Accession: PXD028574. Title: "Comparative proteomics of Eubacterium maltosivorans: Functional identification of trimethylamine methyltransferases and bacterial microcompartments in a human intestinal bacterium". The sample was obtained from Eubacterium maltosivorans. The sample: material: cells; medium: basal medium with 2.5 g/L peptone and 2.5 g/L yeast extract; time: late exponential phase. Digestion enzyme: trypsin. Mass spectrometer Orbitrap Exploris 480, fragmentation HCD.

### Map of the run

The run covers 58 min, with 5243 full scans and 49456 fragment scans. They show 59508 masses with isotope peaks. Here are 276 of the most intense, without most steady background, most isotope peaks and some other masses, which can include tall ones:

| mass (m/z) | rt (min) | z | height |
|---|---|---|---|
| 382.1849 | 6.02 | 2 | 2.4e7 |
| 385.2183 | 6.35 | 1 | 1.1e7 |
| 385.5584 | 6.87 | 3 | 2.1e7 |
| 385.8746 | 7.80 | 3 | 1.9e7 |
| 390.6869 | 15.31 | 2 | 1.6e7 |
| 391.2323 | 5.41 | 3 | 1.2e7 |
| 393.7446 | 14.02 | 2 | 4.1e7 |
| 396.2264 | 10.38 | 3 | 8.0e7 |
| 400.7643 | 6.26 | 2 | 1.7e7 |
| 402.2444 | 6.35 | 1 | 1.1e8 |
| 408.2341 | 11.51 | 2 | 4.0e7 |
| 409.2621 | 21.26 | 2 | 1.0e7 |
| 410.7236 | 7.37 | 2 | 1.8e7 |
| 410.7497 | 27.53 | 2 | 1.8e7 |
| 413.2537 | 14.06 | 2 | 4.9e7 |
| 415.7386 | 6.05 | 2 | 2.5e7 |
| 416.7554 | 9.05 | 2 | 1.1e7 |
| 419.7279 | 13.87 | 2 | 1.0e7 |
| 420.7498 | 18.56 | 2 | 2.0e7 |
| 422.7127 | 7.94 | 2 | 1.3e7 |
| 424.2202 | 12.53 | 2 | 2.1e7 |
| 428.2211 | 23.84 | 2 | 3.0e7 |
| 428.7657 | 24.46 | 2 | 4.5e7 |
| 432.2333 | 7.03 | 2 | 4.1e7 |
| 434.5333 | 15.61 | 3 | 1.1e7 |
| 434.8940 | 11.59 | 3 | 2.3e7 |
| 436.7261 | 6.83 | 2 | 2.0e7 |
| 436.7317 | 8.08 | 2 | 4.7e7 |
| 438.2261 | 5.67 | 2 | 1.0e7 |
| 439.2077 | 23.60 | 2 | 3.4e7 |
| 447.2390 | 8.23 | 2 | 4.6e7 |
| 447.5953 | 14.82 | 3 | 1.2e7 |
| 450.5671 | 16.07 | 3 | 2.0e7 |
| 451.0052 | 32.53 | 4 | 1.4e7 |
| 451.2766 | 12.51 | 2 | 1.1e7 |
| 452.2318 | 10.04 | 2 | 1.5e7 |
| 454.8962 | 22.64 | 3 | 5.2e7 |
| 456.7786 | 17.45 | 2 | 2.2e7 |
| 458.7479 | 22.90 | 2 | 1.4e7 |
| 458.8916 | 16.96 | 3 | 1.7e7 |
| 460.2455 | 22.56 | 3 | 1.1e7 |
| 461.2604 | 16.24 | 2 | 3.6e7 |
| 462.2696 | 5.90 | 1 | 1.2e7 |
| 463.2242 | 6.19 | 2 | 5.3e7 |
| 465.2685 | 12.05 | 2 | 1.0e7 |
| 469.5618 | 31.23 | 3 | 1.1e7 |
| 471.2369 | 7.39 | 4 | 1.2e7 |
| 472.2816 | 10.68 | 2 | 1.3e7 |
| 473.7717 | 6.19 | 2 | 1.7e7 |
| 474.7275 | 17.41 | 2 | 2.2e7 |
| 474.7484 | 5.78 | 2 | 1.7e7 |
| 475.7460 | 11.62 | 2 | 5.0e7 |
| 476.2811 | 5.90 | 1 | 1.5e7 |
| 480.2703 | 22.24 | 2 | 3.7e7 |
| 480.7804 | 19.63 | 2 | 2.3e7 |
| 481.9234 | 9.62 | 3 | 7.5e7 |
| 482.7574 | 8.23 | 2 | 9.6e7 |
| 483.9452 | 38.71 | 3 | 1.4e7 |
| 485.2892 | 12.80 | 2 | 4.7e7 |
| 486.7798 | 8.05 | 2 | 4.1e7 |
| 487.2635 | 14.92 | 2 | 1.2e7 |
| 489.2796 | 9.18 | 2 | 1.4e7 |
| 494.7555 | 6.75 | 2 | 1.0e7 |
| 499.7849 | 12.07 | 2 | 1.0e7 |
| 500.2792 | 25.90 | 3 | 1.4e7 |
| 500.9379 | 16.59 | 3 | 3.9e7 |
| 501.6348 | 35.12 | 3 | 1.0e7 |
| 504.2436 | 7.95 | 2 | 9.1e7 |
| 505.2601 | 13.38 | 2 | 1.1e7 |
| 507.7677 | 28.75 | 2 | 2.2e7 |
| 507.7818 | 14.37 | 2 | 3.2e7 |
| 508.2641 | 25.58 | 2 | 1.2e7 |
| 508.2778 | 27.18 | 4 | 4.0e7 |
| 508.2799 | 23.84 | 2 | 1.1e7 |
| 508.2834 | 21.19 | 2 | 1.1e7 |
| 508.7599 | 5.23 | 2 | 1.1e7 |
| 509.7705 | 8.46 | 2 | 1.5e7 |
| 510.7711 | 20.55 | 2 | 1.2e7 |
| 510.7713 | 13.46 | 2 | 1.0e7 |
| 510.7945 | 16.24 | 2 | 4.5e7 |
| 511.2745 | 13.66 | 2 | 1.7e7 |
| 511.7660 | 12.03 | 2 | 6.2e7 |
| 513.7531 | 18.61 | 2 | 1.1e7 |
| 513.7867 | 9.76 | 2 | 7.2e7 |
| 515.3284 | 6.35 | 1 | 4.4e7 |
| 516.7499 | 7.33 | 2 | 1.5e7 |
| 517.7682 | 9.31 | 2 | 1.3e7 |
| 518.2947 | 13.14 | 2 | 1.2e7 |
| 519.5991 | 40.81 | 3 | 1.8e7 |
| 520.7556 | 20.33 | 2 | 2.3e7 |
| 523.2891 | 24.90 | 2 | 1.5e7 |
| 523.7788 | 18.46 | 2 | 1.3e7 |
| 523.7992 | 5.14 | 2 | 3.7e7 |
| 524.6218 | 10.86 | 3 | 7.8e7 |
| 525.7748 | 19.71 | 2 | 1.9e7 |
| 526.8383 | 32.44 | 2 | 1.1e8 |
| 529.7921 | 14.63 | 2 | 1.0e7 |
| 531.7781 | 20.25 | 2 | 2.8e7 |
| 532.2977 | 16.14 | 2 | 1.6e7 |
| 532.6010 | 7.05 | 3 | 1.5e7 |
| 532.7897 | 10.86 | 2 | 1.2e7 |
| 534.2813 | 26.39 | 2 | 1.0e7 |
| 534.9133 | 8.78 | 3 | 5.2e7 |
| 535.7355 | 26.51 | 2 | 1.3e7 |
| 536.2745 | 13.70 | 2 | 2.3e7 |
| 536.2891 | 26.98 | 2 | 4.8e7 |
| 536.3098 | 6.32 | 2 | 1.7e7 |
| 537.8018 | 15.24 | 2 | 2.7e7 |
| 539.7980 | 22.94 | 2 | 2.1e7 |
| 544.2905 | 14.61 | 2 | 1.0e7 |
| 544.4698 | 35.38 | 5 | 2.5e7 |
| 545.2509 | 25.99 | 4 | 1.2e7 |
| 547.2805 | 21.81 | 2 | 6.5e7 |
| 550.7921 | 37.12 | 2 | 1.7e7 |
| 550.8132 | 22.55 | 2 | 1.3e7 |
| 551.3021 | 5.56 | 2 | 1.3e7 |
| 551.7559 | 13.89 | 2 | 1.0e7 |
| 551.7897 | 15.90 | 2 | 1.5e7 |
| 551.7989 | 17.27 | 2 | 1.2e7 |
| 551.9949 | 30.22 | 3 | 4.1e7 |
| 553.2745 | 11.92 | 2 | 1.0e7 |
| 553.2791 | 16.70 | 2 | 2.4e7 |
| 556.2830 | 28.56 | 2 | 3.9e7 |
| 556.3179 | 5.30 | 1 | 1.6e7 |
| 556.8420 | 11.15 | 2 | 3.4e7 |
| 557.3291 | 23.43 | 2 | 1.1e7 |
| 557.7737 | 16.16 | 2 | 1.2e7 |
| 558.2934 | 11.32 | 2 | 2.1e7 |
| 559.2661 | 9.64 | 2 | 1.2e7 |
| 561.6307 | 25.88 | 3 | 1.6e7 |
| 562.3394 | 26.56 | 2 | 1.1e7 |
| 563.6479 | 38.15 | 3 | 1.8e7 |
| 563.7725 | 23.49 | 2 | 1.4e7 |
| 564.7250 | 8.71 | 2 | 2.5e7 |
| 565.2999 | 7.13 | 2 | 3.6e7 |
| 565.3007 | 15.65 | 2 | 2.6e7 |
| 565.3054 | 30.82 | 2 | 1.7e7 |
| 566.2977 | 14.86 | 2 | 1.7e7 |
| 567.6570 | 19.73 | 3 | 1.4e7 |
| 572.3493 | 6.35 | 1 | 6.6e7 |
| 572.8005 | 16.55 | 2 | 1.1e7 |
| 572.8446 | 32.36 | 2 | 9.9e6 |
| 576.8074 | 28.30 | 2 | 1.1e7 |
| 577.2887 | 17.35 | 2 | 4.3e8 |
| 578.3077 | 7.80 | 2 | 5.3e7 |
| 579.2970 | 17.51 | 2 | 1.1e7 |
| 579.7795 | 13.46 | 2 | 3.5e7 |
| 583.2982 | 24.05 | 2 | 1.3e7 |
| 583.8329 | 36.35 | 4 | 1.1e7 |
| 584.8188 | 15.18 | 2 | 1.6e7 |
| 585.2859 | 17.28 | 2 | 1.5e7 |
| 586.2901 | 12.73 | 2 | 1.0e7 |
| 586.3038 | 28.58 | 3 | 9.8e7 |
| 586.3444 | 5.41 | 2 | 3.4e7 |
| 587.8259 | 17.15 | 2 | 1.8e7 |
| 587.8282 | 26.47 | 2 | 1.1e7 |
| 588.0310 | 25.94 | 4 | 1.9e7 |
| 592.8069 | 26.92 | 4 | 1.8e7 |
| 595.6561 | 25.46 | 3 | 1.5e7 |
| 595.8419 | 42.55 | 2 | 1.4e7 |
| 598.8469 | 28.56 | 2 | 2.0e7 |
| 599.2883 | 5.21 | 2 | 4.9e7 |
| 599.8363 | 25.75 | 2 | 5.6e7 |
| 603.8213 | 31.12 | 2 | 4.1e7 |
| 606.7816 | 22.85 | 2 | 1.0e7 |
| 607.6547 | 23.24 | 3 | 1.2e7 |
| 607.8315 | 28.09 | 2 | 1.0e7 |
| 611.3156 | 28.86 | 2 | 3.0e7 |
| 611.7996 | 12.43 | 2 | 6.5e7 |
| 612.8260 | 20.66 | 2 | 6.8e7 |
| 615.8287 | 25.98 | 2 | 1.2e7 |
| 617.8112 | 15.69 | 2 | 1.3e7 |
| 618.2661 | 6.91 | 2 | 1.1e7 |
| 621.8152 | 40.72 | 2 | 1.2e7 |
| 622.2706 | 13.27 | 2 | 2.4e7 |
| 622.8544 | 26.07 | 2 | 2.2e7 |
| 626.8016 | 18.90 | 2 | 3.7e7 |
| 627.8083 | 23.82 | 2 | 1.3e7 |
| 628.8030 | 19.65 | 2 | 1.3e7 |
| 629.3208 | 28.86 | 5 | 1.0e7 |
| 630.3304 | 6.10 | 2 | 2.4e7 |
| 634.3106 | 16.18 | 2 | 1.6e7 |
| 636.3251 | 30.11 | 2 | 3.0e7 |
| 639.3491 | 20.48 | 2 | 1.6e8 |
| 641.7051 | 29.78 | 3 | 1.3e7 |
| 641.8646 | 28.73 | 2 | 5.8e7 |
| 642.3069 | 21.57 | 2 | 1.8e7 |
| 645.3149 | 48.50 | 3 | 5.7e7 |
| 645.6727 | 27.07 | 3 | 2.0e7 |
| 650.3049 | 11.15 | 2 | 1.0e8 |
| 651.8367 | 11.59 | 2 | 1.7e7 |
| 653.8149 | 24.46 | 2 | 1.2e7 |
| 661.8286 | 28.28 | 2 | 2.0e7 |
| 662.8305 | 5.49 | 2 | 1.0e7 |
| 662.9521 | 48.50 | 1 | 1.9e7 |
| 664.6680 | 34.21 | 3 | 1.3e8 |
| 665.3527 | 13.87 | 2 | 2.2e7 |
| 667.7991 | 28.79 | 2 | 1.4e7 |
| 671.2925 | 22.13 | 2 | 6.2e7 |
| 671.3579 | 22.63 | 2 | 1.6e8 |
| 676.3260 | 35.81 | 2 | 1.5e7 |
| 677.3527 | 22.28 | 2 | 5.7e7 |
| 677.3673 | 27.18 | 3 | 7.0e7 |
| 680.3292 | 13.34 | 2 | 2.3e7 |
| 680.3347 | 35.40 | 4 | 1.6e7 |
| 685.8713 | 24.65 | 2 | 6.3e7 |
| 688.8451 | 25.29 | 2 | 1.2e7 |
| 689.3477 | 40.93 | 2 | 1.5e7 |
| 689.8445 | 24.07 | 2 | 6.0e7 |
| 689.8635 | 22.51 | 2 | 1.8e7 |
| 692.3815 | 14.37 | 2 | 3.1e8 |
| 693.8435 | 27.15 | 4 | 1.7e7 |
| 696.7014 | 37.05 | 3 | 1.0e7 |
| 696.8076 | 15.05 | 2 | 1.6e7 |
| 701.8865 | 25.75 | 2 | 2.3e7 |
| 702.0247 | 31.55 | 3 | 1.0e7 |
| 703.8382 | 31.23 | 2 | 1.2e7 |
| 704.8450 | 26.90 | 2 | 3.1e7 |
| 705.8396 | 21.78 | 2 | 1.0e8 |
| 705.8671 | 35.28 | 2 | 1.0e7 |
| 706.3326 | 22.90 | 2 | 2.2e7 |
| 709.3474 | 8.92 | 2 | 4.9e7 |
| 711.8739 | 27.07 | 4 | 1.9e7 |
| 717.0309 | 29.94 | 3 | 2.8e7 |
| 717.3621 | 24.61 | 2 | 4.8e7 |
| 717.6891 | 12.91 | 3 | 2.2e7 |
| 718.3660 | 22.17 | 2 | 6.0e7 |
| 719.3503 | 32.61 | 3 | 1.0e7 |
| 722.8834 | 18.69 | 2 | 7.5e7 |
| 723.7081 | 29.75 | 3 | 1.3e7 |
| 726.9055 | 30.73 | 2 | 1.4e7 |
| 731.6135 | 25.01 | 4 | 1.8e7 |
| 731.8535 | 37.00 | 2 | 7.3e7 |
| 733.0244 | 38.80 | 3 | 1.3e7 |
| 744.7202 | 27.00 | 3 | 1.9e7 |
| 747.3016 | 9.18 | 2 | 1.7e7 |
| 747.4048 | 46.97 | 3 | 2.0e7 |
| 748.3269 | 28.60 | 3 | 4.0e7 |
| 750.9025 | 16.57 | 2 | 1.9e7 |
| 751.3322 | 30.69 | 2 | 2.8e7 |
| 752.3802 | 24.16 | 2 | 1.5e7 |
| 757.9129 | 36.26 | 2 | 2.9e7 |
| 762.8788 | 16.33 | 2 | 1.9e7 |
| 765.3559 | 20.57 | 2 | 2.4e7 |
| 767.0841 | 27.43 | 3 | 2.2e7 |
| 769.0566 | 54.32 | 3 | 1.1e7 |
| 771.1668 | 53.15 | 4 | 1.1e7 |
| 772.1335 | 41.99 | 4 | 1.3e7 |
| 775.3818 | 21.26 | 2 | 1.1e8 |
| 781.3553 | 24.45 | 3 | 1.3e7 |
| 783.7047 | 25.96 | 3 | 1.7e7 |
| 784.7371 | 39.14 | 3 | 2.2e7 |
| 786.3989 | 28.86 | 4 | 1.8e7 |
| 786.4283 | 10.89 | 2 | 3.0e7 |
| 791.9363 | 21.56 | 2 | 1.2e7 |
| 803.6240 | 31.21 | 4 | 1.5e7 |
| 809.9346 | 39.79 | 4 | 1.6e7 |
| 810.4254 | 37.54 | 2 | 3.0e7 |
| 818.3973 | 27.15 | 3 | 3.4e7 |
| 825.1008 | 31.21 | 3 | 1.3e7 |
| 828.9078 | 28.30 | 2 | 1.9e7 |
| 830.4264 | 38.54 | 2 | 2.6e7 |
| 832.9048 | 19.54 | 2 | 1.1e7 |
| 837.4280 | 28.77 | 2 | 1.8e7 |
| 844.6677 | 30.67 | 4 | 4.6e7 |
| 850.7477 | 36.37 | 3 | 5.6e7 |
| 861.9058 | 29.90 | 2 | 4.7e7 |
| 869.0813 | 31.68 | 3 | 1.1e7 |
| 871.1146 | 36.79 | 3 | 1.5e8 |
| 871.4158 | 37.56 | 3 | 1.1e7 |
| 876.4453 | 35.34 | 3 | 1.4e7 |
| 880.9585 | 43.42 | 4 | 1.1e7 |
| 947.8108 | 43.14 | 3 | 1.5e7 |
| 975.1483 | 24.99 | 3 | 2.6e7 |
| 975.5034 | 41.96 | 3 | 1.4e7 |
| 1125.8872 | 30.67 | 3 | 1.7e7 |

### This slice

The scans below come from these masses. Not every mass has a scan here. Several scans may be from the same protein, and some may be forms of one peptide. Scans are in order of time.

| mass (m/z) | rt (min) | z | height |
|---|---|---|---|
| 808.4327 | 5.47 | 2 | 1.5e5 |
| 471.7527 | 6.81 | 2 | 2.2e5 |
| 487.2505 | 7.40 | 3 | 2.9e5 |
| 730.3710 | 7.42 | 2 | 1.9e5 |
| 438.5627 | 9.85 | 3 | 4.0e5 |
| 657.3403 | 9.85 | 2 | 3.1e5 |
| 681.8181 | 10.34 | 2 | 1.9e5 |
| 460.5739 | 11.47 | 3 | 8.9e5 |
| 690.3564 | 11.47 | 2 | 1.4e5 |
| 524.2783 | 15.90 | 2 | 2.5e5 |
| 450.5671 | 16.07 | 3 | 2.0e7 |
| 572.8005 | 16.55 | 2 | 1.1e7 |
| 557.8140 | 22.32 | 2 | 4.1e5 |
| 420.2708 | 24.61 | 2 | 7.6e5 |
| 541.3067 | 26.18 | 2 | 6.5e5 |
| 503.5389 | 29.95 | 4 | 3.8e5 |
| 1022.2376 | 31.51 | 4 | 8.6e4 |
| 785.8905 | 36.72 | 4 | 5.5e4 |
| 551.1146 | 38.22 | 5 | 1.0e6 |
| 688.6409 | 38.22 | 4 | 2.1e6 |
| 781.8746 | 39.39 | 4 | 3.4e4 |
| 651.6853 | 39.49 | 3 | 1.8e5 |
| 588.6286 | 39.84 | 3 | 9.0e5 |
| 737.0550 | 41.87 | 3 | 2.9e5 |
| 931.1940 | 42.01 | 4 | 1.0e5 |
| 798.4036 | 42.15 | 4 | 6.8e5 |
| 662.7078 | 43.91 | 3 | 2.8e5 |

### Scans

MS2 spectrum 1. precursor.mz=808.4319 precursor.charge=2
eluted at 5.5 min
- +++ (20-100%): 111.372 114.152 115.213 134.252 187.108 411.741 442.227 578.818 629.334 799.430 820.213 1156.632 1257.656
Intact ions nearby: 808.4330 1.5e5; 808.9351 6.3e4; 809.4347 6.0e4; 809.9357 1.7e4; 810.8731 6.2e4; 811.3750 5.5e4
Assigned peaks: b_2 at 187.108; b_5-18 at 442.227; y_10^2 at 578.818; y_11^2 at 629.334; parent-18^2 at 799.430; y_10 at 1156.632; y_11 at 1257.656
Proposed sequence: SVATTPDEKREAIAK [0.60]
Source protein: Lactate utilization protein (CPZ25_015360, A0A4P9CAM1), if the peptide is right

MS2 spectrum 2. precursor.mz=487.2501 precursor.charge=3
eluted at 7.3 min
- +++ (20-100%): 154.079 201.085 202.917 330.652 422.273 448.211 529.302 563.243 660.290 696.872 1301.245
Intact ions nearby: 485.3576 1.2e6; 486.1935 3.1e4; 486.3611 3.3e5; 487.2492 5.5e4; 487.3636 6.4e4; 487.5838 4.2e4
Assigned peaks: int(EA) at 201.085; y_6^2 at 330.652; y_4 at 448.211; b_5 at 529.302; y_5 at 563.243; y_6 at 660.290
Proposed sequence: KTEAVVTAPDGESR [0.90]
Source protein: DNA-directed RNA polymerase subunit beta' (rpoC, A0A4P9C8M9)

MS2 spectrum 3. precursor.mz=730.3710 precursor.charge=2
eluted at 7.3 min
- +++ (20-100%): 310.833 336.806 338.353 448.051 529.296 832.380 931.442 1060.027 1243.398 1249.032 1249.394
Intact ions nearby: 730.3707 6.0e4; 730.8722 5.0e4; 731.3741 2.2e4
Assigned peaks: b_5 at 529.296; y_8 at 832.380; y_9 at 931.442
Proposed sequence: KTEAVVTAPDGESR [0.60]
Source protein: DNA-directed RNA polymerase subunit beta' (rpoC, A0A4P9C8M9), if the peptide is right

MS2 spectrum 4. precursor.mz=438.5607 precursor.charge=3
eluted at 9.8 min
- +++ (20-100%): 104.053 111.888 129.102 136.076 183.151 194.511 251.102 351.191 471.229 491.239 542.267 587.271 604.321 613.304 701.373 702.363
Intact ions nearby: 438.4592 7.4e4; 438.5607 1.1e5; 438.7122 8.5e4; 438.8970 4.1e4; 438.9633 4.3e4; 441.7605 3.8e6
Assigned peaks: y_6^2 at 351.191; b_4 at 471.229; y_4 at 491.239; b_5 at 542.267; y_5 at 604.321; b_6 at 613.304; y_6 at 701.373
Proposed sequence: ARNEAAPINCVR [0.90]
Source protein: Lactate utilization protein (CPZ25_015360, A0A4P9CAM1)

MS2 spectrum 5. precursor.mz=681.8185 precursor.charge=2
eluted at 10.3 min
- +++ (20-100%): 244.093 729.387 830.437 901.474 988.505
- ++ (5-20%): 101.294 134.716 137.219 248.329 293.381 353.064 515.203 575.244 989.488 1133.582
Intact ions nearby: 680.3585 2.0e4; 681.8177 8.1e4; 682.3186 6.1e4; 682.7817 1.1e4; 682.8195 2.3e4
Assigned peaks: b_2 at 244.093; y_7 at 729.387; y_8 at 830.437; y_9 at 901.474; y_10 at 988.505
Proposed sequence: ENMSATPSAEAVR [0.90]
Source protein: ATP-binding protein (CPZ25_002405, A0A4P9C6I9)

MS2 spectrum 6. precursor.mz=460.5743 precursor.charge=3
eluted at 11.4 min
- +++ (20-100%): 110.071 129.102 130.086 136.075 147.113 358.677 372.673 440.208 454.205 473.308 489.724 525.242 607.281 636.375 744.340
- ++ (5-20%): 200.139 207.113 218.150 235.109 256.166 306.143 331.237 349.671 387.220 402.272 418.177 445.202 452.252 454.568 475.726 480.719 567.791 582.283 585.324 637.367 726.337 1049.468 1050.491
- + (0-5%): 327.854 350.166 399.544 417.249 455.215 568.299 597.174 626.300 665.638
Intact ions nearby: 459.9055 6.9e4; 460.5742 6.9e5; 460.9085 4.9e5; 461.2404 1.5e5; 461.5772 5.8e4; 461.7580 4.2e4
Assigned peaks: imm H at 110.071; y_1-18 at 129.102; y_1-17 at 130.086; imm Y at 136.075; y_1 at 147.113; y_2-18 at 200.139; a_2 at 207.113; y_2 at 218.150; b_2 at 235.109; int(AAL) at 256.166; int(YAA) at 306.143; y_3 at 331.237; b_6^2 at 372.673; y_7^2 at 387.220; y_4 at 402.272; b_7-18^2 at 445.202; b_7^2 at 454.205; parent-18^3 at 454.568; y_5 at 473.308; b_8-18^2 at 480.719; b_8^2 at 489.724; b_9^2 at 525.242; b_5 at 607.281; y_6 at 636.375; b_6-18 at 726.337; b_6 at 744.340; b_9 at 1049.468
Proposed sequence: SFRTDHYAALAK [0.99]
Source protein: Lactate utilization protein (CPZ25_015360, A0A4P9CAM1)

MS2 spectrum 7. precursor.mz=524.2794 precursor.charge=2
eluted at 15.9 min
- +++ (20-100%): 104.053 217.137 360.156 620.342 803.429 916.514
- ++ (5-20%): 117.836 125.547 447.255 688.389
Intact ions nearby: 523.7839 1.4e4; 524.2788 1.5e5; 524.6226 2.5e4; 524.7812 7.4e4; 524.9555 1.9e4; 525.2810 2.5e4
Assigned peaks: imm M at 104.053; a_2 at 217.137; b_3 at 360.156; y_4 at 447.255; y_6 at 688.389; y_7 at 803.429; y_8 at 916.514
Proposed sequence: MLDIQQATK [0.99]
Source protein: Xaa-Pro aminopeptidase (CPZ25_007740, A0A4P9C997)

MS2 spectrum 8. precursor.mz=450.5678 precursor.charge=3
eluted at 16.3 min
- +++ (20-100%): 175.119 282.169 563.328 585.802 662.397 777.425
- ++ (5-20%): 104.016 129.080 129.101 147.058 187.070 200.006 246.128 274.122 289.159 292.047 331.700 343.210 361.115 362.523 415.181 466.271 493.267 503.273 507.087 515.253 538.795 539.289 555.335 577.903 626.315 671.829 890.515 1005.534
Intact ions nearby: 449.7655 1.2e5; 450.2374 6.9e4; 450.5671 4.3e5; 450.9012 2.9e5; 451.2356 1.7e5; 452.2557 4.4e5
Assigned peaks: nothing assigned
Proposed sequence: no peptide assigned

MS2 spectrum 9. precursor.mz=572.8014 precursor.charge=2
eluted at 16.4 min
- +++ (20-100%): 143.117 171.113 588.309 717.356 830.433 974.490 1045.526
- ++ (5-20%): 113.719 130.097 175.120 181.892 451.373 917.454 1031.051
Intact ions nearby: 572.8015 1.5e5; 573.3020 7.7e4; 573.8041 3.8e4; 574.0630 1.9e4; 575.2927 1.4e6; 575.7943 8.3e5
Assigned peaks: a_2 at 143.117; b_2 at 171.113; y_1 at 175.120; y_5 at 588.309; y_6 at 717.356; y_7 at 830.433; y_8 at 917.454; y_9 at 974.490; y_10 at 1045.526
Proposed sequence: VAGSLENAIDR [0.99]
Source protein: Lactate utilization protein (CPZ25_015360, A0A4P9CAM1)

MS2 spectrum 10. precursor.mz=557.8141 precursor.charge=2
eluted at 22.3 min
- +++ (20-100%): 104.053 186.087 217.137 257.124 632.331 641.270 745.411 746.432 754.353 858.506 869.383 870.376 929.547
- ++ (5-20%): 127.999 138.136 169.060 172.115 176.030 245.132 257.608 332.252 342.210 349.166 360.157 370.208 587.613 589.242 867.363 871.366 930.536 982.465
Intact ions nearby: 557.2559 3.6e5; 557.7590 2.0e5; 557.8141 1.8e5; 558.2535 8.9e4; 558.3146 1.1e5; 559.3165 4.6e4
Assigned peaks: b_2-17 at 169.060; b_2 at 186.087; b_3 at 257.124; b_4 at 370.208; y_6 at 632.331; y_7 at 745.411; y_8 at 858.506; y_9 at 929.547
Proposed sequence: GQAIISEIAGR [0.90]
Source protein: DNA-directed RNA polymerase subunit beta' (rpoC, A0A4P9C8M9)

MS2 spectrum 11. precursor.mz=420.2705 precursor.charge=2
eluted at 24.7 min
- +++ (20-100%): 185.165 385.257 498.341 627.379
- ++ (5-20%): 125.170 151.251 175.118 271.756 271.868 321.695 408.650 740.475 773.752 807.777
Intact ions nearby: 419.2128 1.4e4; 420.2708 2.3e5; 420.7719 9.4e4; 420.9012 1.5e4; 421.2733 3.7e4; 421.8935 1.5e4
Assigned peaks: y_1 at 175.118; a_2 at 185.165; y_3 at 385.257; y_4 at 498.341; y_5 at 627.379; y_6 at 740.475
Proposed sequence: VIELPIR [0.95]
Source protein: DNA-directed RNA polymerase subunit beta' (rpoC, A0A4P9C8M9)

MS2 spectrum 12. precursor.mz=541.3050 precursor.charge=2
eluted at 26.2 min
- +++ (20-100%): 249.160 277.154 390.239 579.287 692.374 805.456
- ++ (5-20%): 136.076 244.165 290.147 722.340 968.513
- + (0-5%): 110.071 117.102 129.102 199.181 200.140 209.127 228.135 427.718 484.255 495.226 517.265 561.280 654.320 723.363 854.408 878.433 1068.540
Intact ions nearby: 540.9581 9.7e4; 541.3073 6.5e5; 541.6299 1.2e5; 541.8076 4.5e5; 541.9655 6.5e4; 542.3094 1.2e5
Assigned peaks: imm Y at 136.076; a_2 at 249.160; b_2 at 277.154; y_5^2 at 290.147; b_3 at 390.239; y_5-18 at 561.280; y_5 at 579.287; y_6 at 692.374; y_7 at 805.456; y_8 at 968.513
Proposed sequence: IYLIPYGSR [0.99]
Source protein: DNA-directed RNA polymerase subunit beta' (rpoC, A0A4P9C8M9)

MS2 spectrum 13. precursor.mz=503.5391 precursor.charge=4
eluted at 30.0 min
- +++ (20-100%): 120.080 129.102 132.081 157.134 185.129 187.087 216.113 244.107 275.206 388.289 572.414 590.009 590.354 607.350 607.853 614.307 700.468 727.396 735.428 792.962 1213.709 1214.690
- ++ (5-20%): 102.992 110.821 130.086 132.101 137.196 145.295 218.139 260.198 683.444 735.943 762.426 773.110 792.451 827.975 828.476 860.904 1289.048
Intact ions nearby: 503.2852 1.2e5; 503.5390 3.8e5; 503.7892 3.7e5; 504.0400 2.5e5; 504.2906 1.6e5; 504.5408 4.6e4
Assigned peaks: y_1-18 at 129.102; y_1-17 at 130.086; int(LA-28) at 157.134; int(LA) at 185.129; a_2 at 216.113; b_2 at 244.107; y_2 at 275.206; y_3 at 388.289; y_5 at 572.414; y_17^3 at 590.009; y_11^2 at 607.350; y_11^2 13C at 607.853; y_6-17 at 683.444; y_6 at 700.468; y_14^2 at 735.428; y_15^2 at 792.451; y_16^2 at 827.975; y_16^2 13C at 828.476; y_11 at 1213.709
Proposed sequence: GWLANGAKPTDTVQALLKK [0.99]
Source protein: Small ribosomal subunit protein bS16 (rpsP, A0A4P9CFH9)

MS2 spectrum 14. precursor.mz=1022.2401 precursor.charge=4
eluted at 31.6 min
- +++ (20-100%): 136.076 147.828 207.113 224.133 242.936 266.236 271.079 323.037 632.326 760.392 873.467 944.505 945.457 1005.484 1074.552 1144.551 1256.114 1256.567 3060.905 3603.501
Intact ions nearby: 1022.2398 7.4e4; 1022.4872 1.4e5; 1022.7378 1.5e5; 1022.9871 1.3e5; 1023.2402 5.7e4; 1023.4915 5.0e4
Assigned peaks: imm Y at 136.076; a_2 at 207.113; y_6 at 632.326; y_7 at 760.392; y_8 at 873.467; y_9 at 944.505; b_22^2 at 1256.114
Proposed sequence: YAFEDVVHPETGEIMAHKDEVITSDQAEAIQEAGVEK [0.60]
Source protein: DNA-directed RNA polymerase subunit beta' (rpoC, A0A4P9C8M9), if the peptide is right

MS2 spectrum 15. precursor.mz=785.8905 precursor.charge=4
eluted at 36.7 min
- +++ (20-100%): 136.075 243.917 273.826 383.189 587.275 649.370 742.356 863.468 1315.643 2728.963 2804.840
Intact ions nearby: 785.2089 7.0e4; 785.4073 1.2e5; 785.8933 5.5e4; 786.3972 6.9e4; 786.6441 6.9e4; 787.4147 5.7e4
Assigned peaks: imm Y at 136.075; y_12^2 at 649.370; y_16^2 at 863.468
Proposed sequence: DGKFIEEVGYYNPCVEPAELKLDAEAIK [0.60]
Source protein: Small ribosomal subunit protein bS16 (rpsP, A0A4P9CFH9), if the peptide is right

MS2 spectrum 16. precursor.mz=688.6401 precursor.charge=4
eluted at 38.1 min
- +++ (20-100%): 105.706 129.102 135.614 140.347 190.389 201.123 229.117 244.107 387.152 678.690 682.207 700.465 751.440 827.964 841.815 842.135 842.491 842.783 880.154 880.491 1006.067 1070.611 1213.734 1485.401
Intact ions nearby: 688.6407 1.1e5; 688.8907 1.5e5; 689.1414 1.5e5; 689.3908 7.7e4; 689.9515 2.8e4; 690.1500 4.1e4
Assigned peaks: y_1-18 at 129.102; a_2 at 201.123; b_2 at 229.117; int(DAEA) at 387.152; y_6 at 700.465; y_21^3 at 751.440; y_16^2 at 827.964; y_24^3 at 841.815; y_25^3 at 880.154; y_25^3 13C at 880.491; y_19^2 at 1006.067
Proposed sequence: LDAEAIKGWLANGAKPTDTVQALLKK [0.90]
Source protein: Small ribosomal subunit protein bS16 (rpsP, A0A4P9CFH9)

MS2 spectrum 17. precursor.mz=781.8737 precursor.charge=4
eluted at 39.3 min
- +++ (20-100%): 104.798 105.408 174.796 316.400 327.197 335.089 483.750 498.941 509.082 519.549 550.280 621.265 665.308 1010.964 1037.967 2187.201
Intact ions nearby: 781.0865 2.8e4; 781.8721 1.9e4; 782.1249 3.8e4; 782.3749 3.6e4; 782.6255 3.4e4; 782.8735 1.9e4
Assigned peaks: y_5 at 550.280; y_6 at 665.308; b_19^2 at 1010.964
Proposed sequence: GMMAHTFLMSANAISRDGELVNIDGFGNR [0.60]
Source protein: Lactate utilization protein (CPZ25_015360, A0A4P9CAM1), if the peptide is right

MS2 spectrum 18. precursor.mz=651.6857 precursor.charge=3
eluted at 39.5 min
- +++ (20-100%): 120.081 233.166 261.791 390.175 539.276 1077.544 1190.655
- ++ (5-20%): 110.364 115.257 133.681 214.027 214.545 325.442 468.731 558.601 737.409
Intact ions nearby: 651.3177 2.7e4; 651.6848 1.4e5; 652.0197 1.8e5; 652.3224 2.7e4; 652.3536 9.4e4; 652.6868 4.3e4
Assigned peaks: imm F at 120.081; a_2 at 233.166; int(FNQ) at 390.175; y_9^2 at 539.276; y_6 at 737.409; y_9 at 1077.544; y_10 at 1190.655
Proposed sequence: FIFNQILPQDMGFVKR [0.60]
Source protein: DNA-directed RNA polymerase subunit beta' (rpoC, A0A4P9C8M9), if the peptide is right

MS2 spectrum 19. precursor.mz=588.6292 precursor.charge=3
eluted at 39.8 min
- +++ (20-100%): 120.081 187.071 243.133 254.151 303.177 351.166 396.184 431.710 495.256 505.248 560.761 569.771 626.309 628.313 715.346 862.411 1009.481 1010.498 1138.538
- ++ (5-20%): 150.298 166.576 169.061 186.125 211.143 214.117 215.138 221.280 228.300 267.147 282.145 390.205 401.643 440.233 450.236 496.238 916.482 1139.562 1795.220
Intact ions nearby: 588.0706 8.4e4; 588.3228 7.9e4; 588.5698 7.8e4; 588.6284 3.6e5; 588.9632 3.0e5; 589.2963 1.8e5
Assigned peaks: imm F at 120.081; b_2-18 at 169.061; int(NV-28) at 186.125; b_2 at 187.071; int(NV) at 214.117; int(LE-28) at 215.138; int(LE) at 243.133; b_3-18 at 282.145; y_3 at 303.177; b_4-18 at 396.184; y_8^2 at 431.710; y_4 at 440.233; b_5-18 at 495.256; b_5-17 at 496.238; y_9^2 at 505.248; y_10-18^2 at 560.761; y_10^2 at 569.771; y_11^2 at 626.309; y_6 at 628.313; y_7 at 715.346; y_8 at 862.411; y_9 at 1009.481; y_10 at 1138.538
Proposed sequence: EGLNVLEFFSSTHGAR [0.99]
Source protein: DNA-directed RNA polymerase subunit beta' (rpoC, A0A4P9C8M9)

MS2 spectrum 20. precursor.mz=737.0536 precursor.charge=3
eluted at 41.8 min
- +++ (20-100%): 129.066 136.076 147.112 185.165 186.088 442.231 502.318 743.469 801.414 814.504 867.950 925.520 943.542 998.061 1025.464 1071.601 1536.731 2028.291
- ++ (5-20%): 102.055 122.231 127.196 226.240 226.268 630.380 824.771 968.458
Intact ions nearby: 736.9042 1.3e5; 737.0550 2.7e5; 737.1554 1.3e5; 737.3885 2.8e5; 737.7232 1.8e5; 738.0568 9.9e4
Assigned peaks: imm E at 102.055; int(AG) at 129.066; imm Y at 136.076; y_1 at 147.112; b_2 at 186.088; int(EAIQ) at 442.231; y_4 at 502.318; y_5 at 630.380; y_6 at 743.469; y_7 at 814.504; y_8-18 at 925.520; y_8 at 943.542; b_9 at 968.458; b_10 at 1025.464; y_10 at 1071.601
Proposed sequence: ANYGKDFTAGIGAEAIQELLK [0.99]
Source protein: DNA-directed RNA polymerase subunit beta' (rpoC, A0A4P9C8M9)

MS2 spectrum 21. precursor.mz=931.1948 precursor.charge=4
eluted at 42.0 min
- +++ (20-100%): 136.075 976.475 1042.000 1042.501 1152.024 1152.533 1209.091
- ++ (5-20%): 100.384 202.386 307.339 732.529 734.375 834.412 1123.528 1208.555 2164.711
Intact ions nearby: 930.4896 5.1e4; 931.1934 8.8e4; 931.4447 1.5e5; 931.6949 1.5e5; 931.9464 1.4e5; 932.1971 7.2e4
Assigned peaks: imm Y at 136.075; y_17^2 at 976.475; y_18^2 at 1042.000; y_18^2 13C at 1042.501; y_19^2 at 1123.528; y_20^2 at 1152.024; y_20^2 13C at 1152.533; y_21^2 at 1208.555
Proposed sequence: QLSSQGLSLNDYLGYMGSNVEQFREGMKADVER [0.60]
Source protein: Trigger factor (tig, A0A4P9CCH0), if the peptide is right

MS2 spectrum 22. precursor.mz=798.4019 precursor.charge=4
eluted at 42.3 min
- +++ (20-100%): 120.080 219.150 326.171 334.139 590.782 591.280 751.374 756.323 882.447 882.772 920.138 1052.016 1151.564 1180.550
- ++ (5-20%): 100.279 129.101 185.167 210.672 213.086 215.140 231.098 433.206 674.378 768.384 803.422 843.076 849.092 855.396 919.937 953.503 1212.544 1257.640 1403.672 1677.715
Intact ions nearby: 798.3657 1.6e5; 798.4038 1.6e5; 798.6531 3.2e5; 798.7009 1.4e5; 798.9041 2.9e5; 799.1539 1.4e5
Assigned peaks: imm F at 120.080; b_3 at 334.139; b_4 at 433.206; y_5 at 674.378; y_12^2 at 751.374; y_6 at 803.422; y_22^3 at 882.447; y_23^3 at 920.138; y_19^2 at 1151.564
Proposed sequence: ADFVLTEIAETEKLEPTEEELEEEIKR [0.90]
Source protein: Trigger factor (tig, A0A4P9CCH0)

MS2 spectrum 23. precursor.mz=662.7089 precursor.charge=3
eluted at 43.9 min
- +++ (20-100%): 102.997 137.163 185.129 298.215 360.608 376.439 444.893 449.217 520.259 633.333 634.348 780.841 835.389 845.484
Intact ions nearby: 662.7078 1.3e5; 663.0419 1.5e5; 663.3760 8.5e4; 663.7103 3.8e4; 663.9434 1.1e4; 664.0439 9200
Assigned peaks: b_2 at 185.129; b_3 at 298.215; y_4 at 449.217; y_5 at 520.259; y_6 at 633.333; y_12-17^2 at 634.348; y_8 at 845.484
Proposed sequence: IALLAYGPDQVIVLAGMNK [0.90]
Source protein: Lactate utilization protein (CPZ25_015360, A0A4P9CAM1)

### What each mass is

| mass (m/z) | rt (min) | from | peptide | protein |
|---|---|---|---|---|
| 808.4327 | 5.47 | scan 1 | SVATTPDEKREAIAK (uncertain) | Lactate utilization protein (A0A4P9CAM1), if the peptide is right |
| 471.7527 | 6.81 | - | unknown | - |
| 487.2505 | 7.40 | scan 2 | KTEAVVTAPDGESR | rpoC |
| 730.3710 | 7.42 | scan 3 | KTEAVVTAPDGESR (uncertain) | rpoC, if the peptide is right |
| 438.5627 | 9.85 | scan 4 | ARNEAAPINCVR | Lactate utilization protein (A0A4P9CAM1) |
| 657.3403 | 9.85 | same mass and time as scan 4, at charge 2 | ARNEAAPINCVR | Lactate utilization protein (A0A4P9CAM1) |
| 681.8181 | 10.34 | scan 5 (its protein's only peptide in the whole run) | ENMSATPSAEAVR | ATP-binding protein (A0A4P9C6I9) (rests on one peptide) |
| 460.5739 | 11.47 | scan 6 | SFRTDHYAALAK | Lactate utilization protein (A0A4P9CAM1) |
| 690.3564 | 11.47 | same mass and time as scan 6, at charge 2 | SFRTDHYAALAK | Lactate utilization protein (A0A4P9CAM1) |
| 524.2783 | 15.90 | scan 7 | MLDIQQATK | Xaa-Pro aminopeptidase (A0A4P9C997) |
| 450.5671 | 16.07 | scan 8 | unknown | - |
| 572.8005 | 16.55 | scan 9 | VAGSLENAIDR | Lactate utilization protein (A0A4P9CAM1) |
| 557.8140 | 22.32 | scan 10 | GQAIISEIAGR | rpoC |
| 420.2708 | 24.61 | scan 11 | VIELPIR | rpoC |
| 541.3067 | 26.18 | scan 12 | IYLIPYGSR | rpoC |
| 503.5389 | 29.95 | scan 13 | GWLANGAKPTDTVQALLKK | rpsP |
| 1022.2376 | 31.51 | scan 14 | YAFEDVVHPETGEIMAHKDEVITSDQAEAIQEAGVEK (uncertain) | rpoC, if the peptide is right |
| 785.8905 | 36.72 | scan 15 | DGKFIEEVGYYNPCVEPAELKLDAEAIK (uncertain) | rpsP, if the peptide is right |
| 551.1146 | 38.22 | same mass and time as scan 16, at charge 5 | LDAEAIKGWLANGAKPTDTVQALLKK | rpsP |
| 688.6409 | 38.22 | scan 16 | LDAEAIKGWLANGAKPTDTVQALLKK | rpsP |
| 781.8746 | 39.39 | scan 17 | GMMAHTFLMSANAISRDGELVNIDGFGNR (uncertain) | Lactate utilization protein (A0A4P9CAM1), if the peptide is right |
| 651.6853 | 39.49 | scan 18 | FIFNQILPQDMGFVKR (uncertain) | rpoC, if the peptide is right |
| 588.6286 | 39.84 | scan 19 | EGLNVLEFFSSTHGAR | rpoC |
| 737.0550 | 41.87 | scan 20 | ANYGKDFTAGIGAEAIQELLK | rpoC |
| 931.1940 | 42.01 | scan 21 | QLSSQGLSLNDYLGYMGSNVEQFREGMKADVER (uncertain) | tig, if the peptide is right |
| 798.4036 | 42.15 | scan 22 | ADFVLTEIAETEKLEPTEEELEEEIKR | tig |
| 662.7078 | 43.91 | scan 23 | IALLAYGPDQVIVLAGMNK | Lactate utilization protein (A0A4P9CAM1) |

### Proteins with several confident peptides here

- Scans 2, 10, 11, 12, 19 and 20: 6 peptides of DNA-directed RNA polymerase subunit beta' (rpoC, A0A4P9C8M9). These scans cover residues 161-181, 735-741, 746-761, 945-955 and 963-985 of its 1250 residues. Scans 3, 14 and 18 may belong here too.
- Scans 4, 6, 9 and 23: 4 peptides of Lactate utilization protein (CPZ25_015360, A0A4P9CAM1). These scans cover residues 2-13 and 121-162 of its 211 residues. Scans 1 and 17 may belong here too.
- Scans 13 and 16: 2 peptides of Small ribosomal subunit protein bS16 (rpsP, A0A4P9CFH9). These scans cover residues 51-76 of its 81 residues. Scan 15 may belong here too.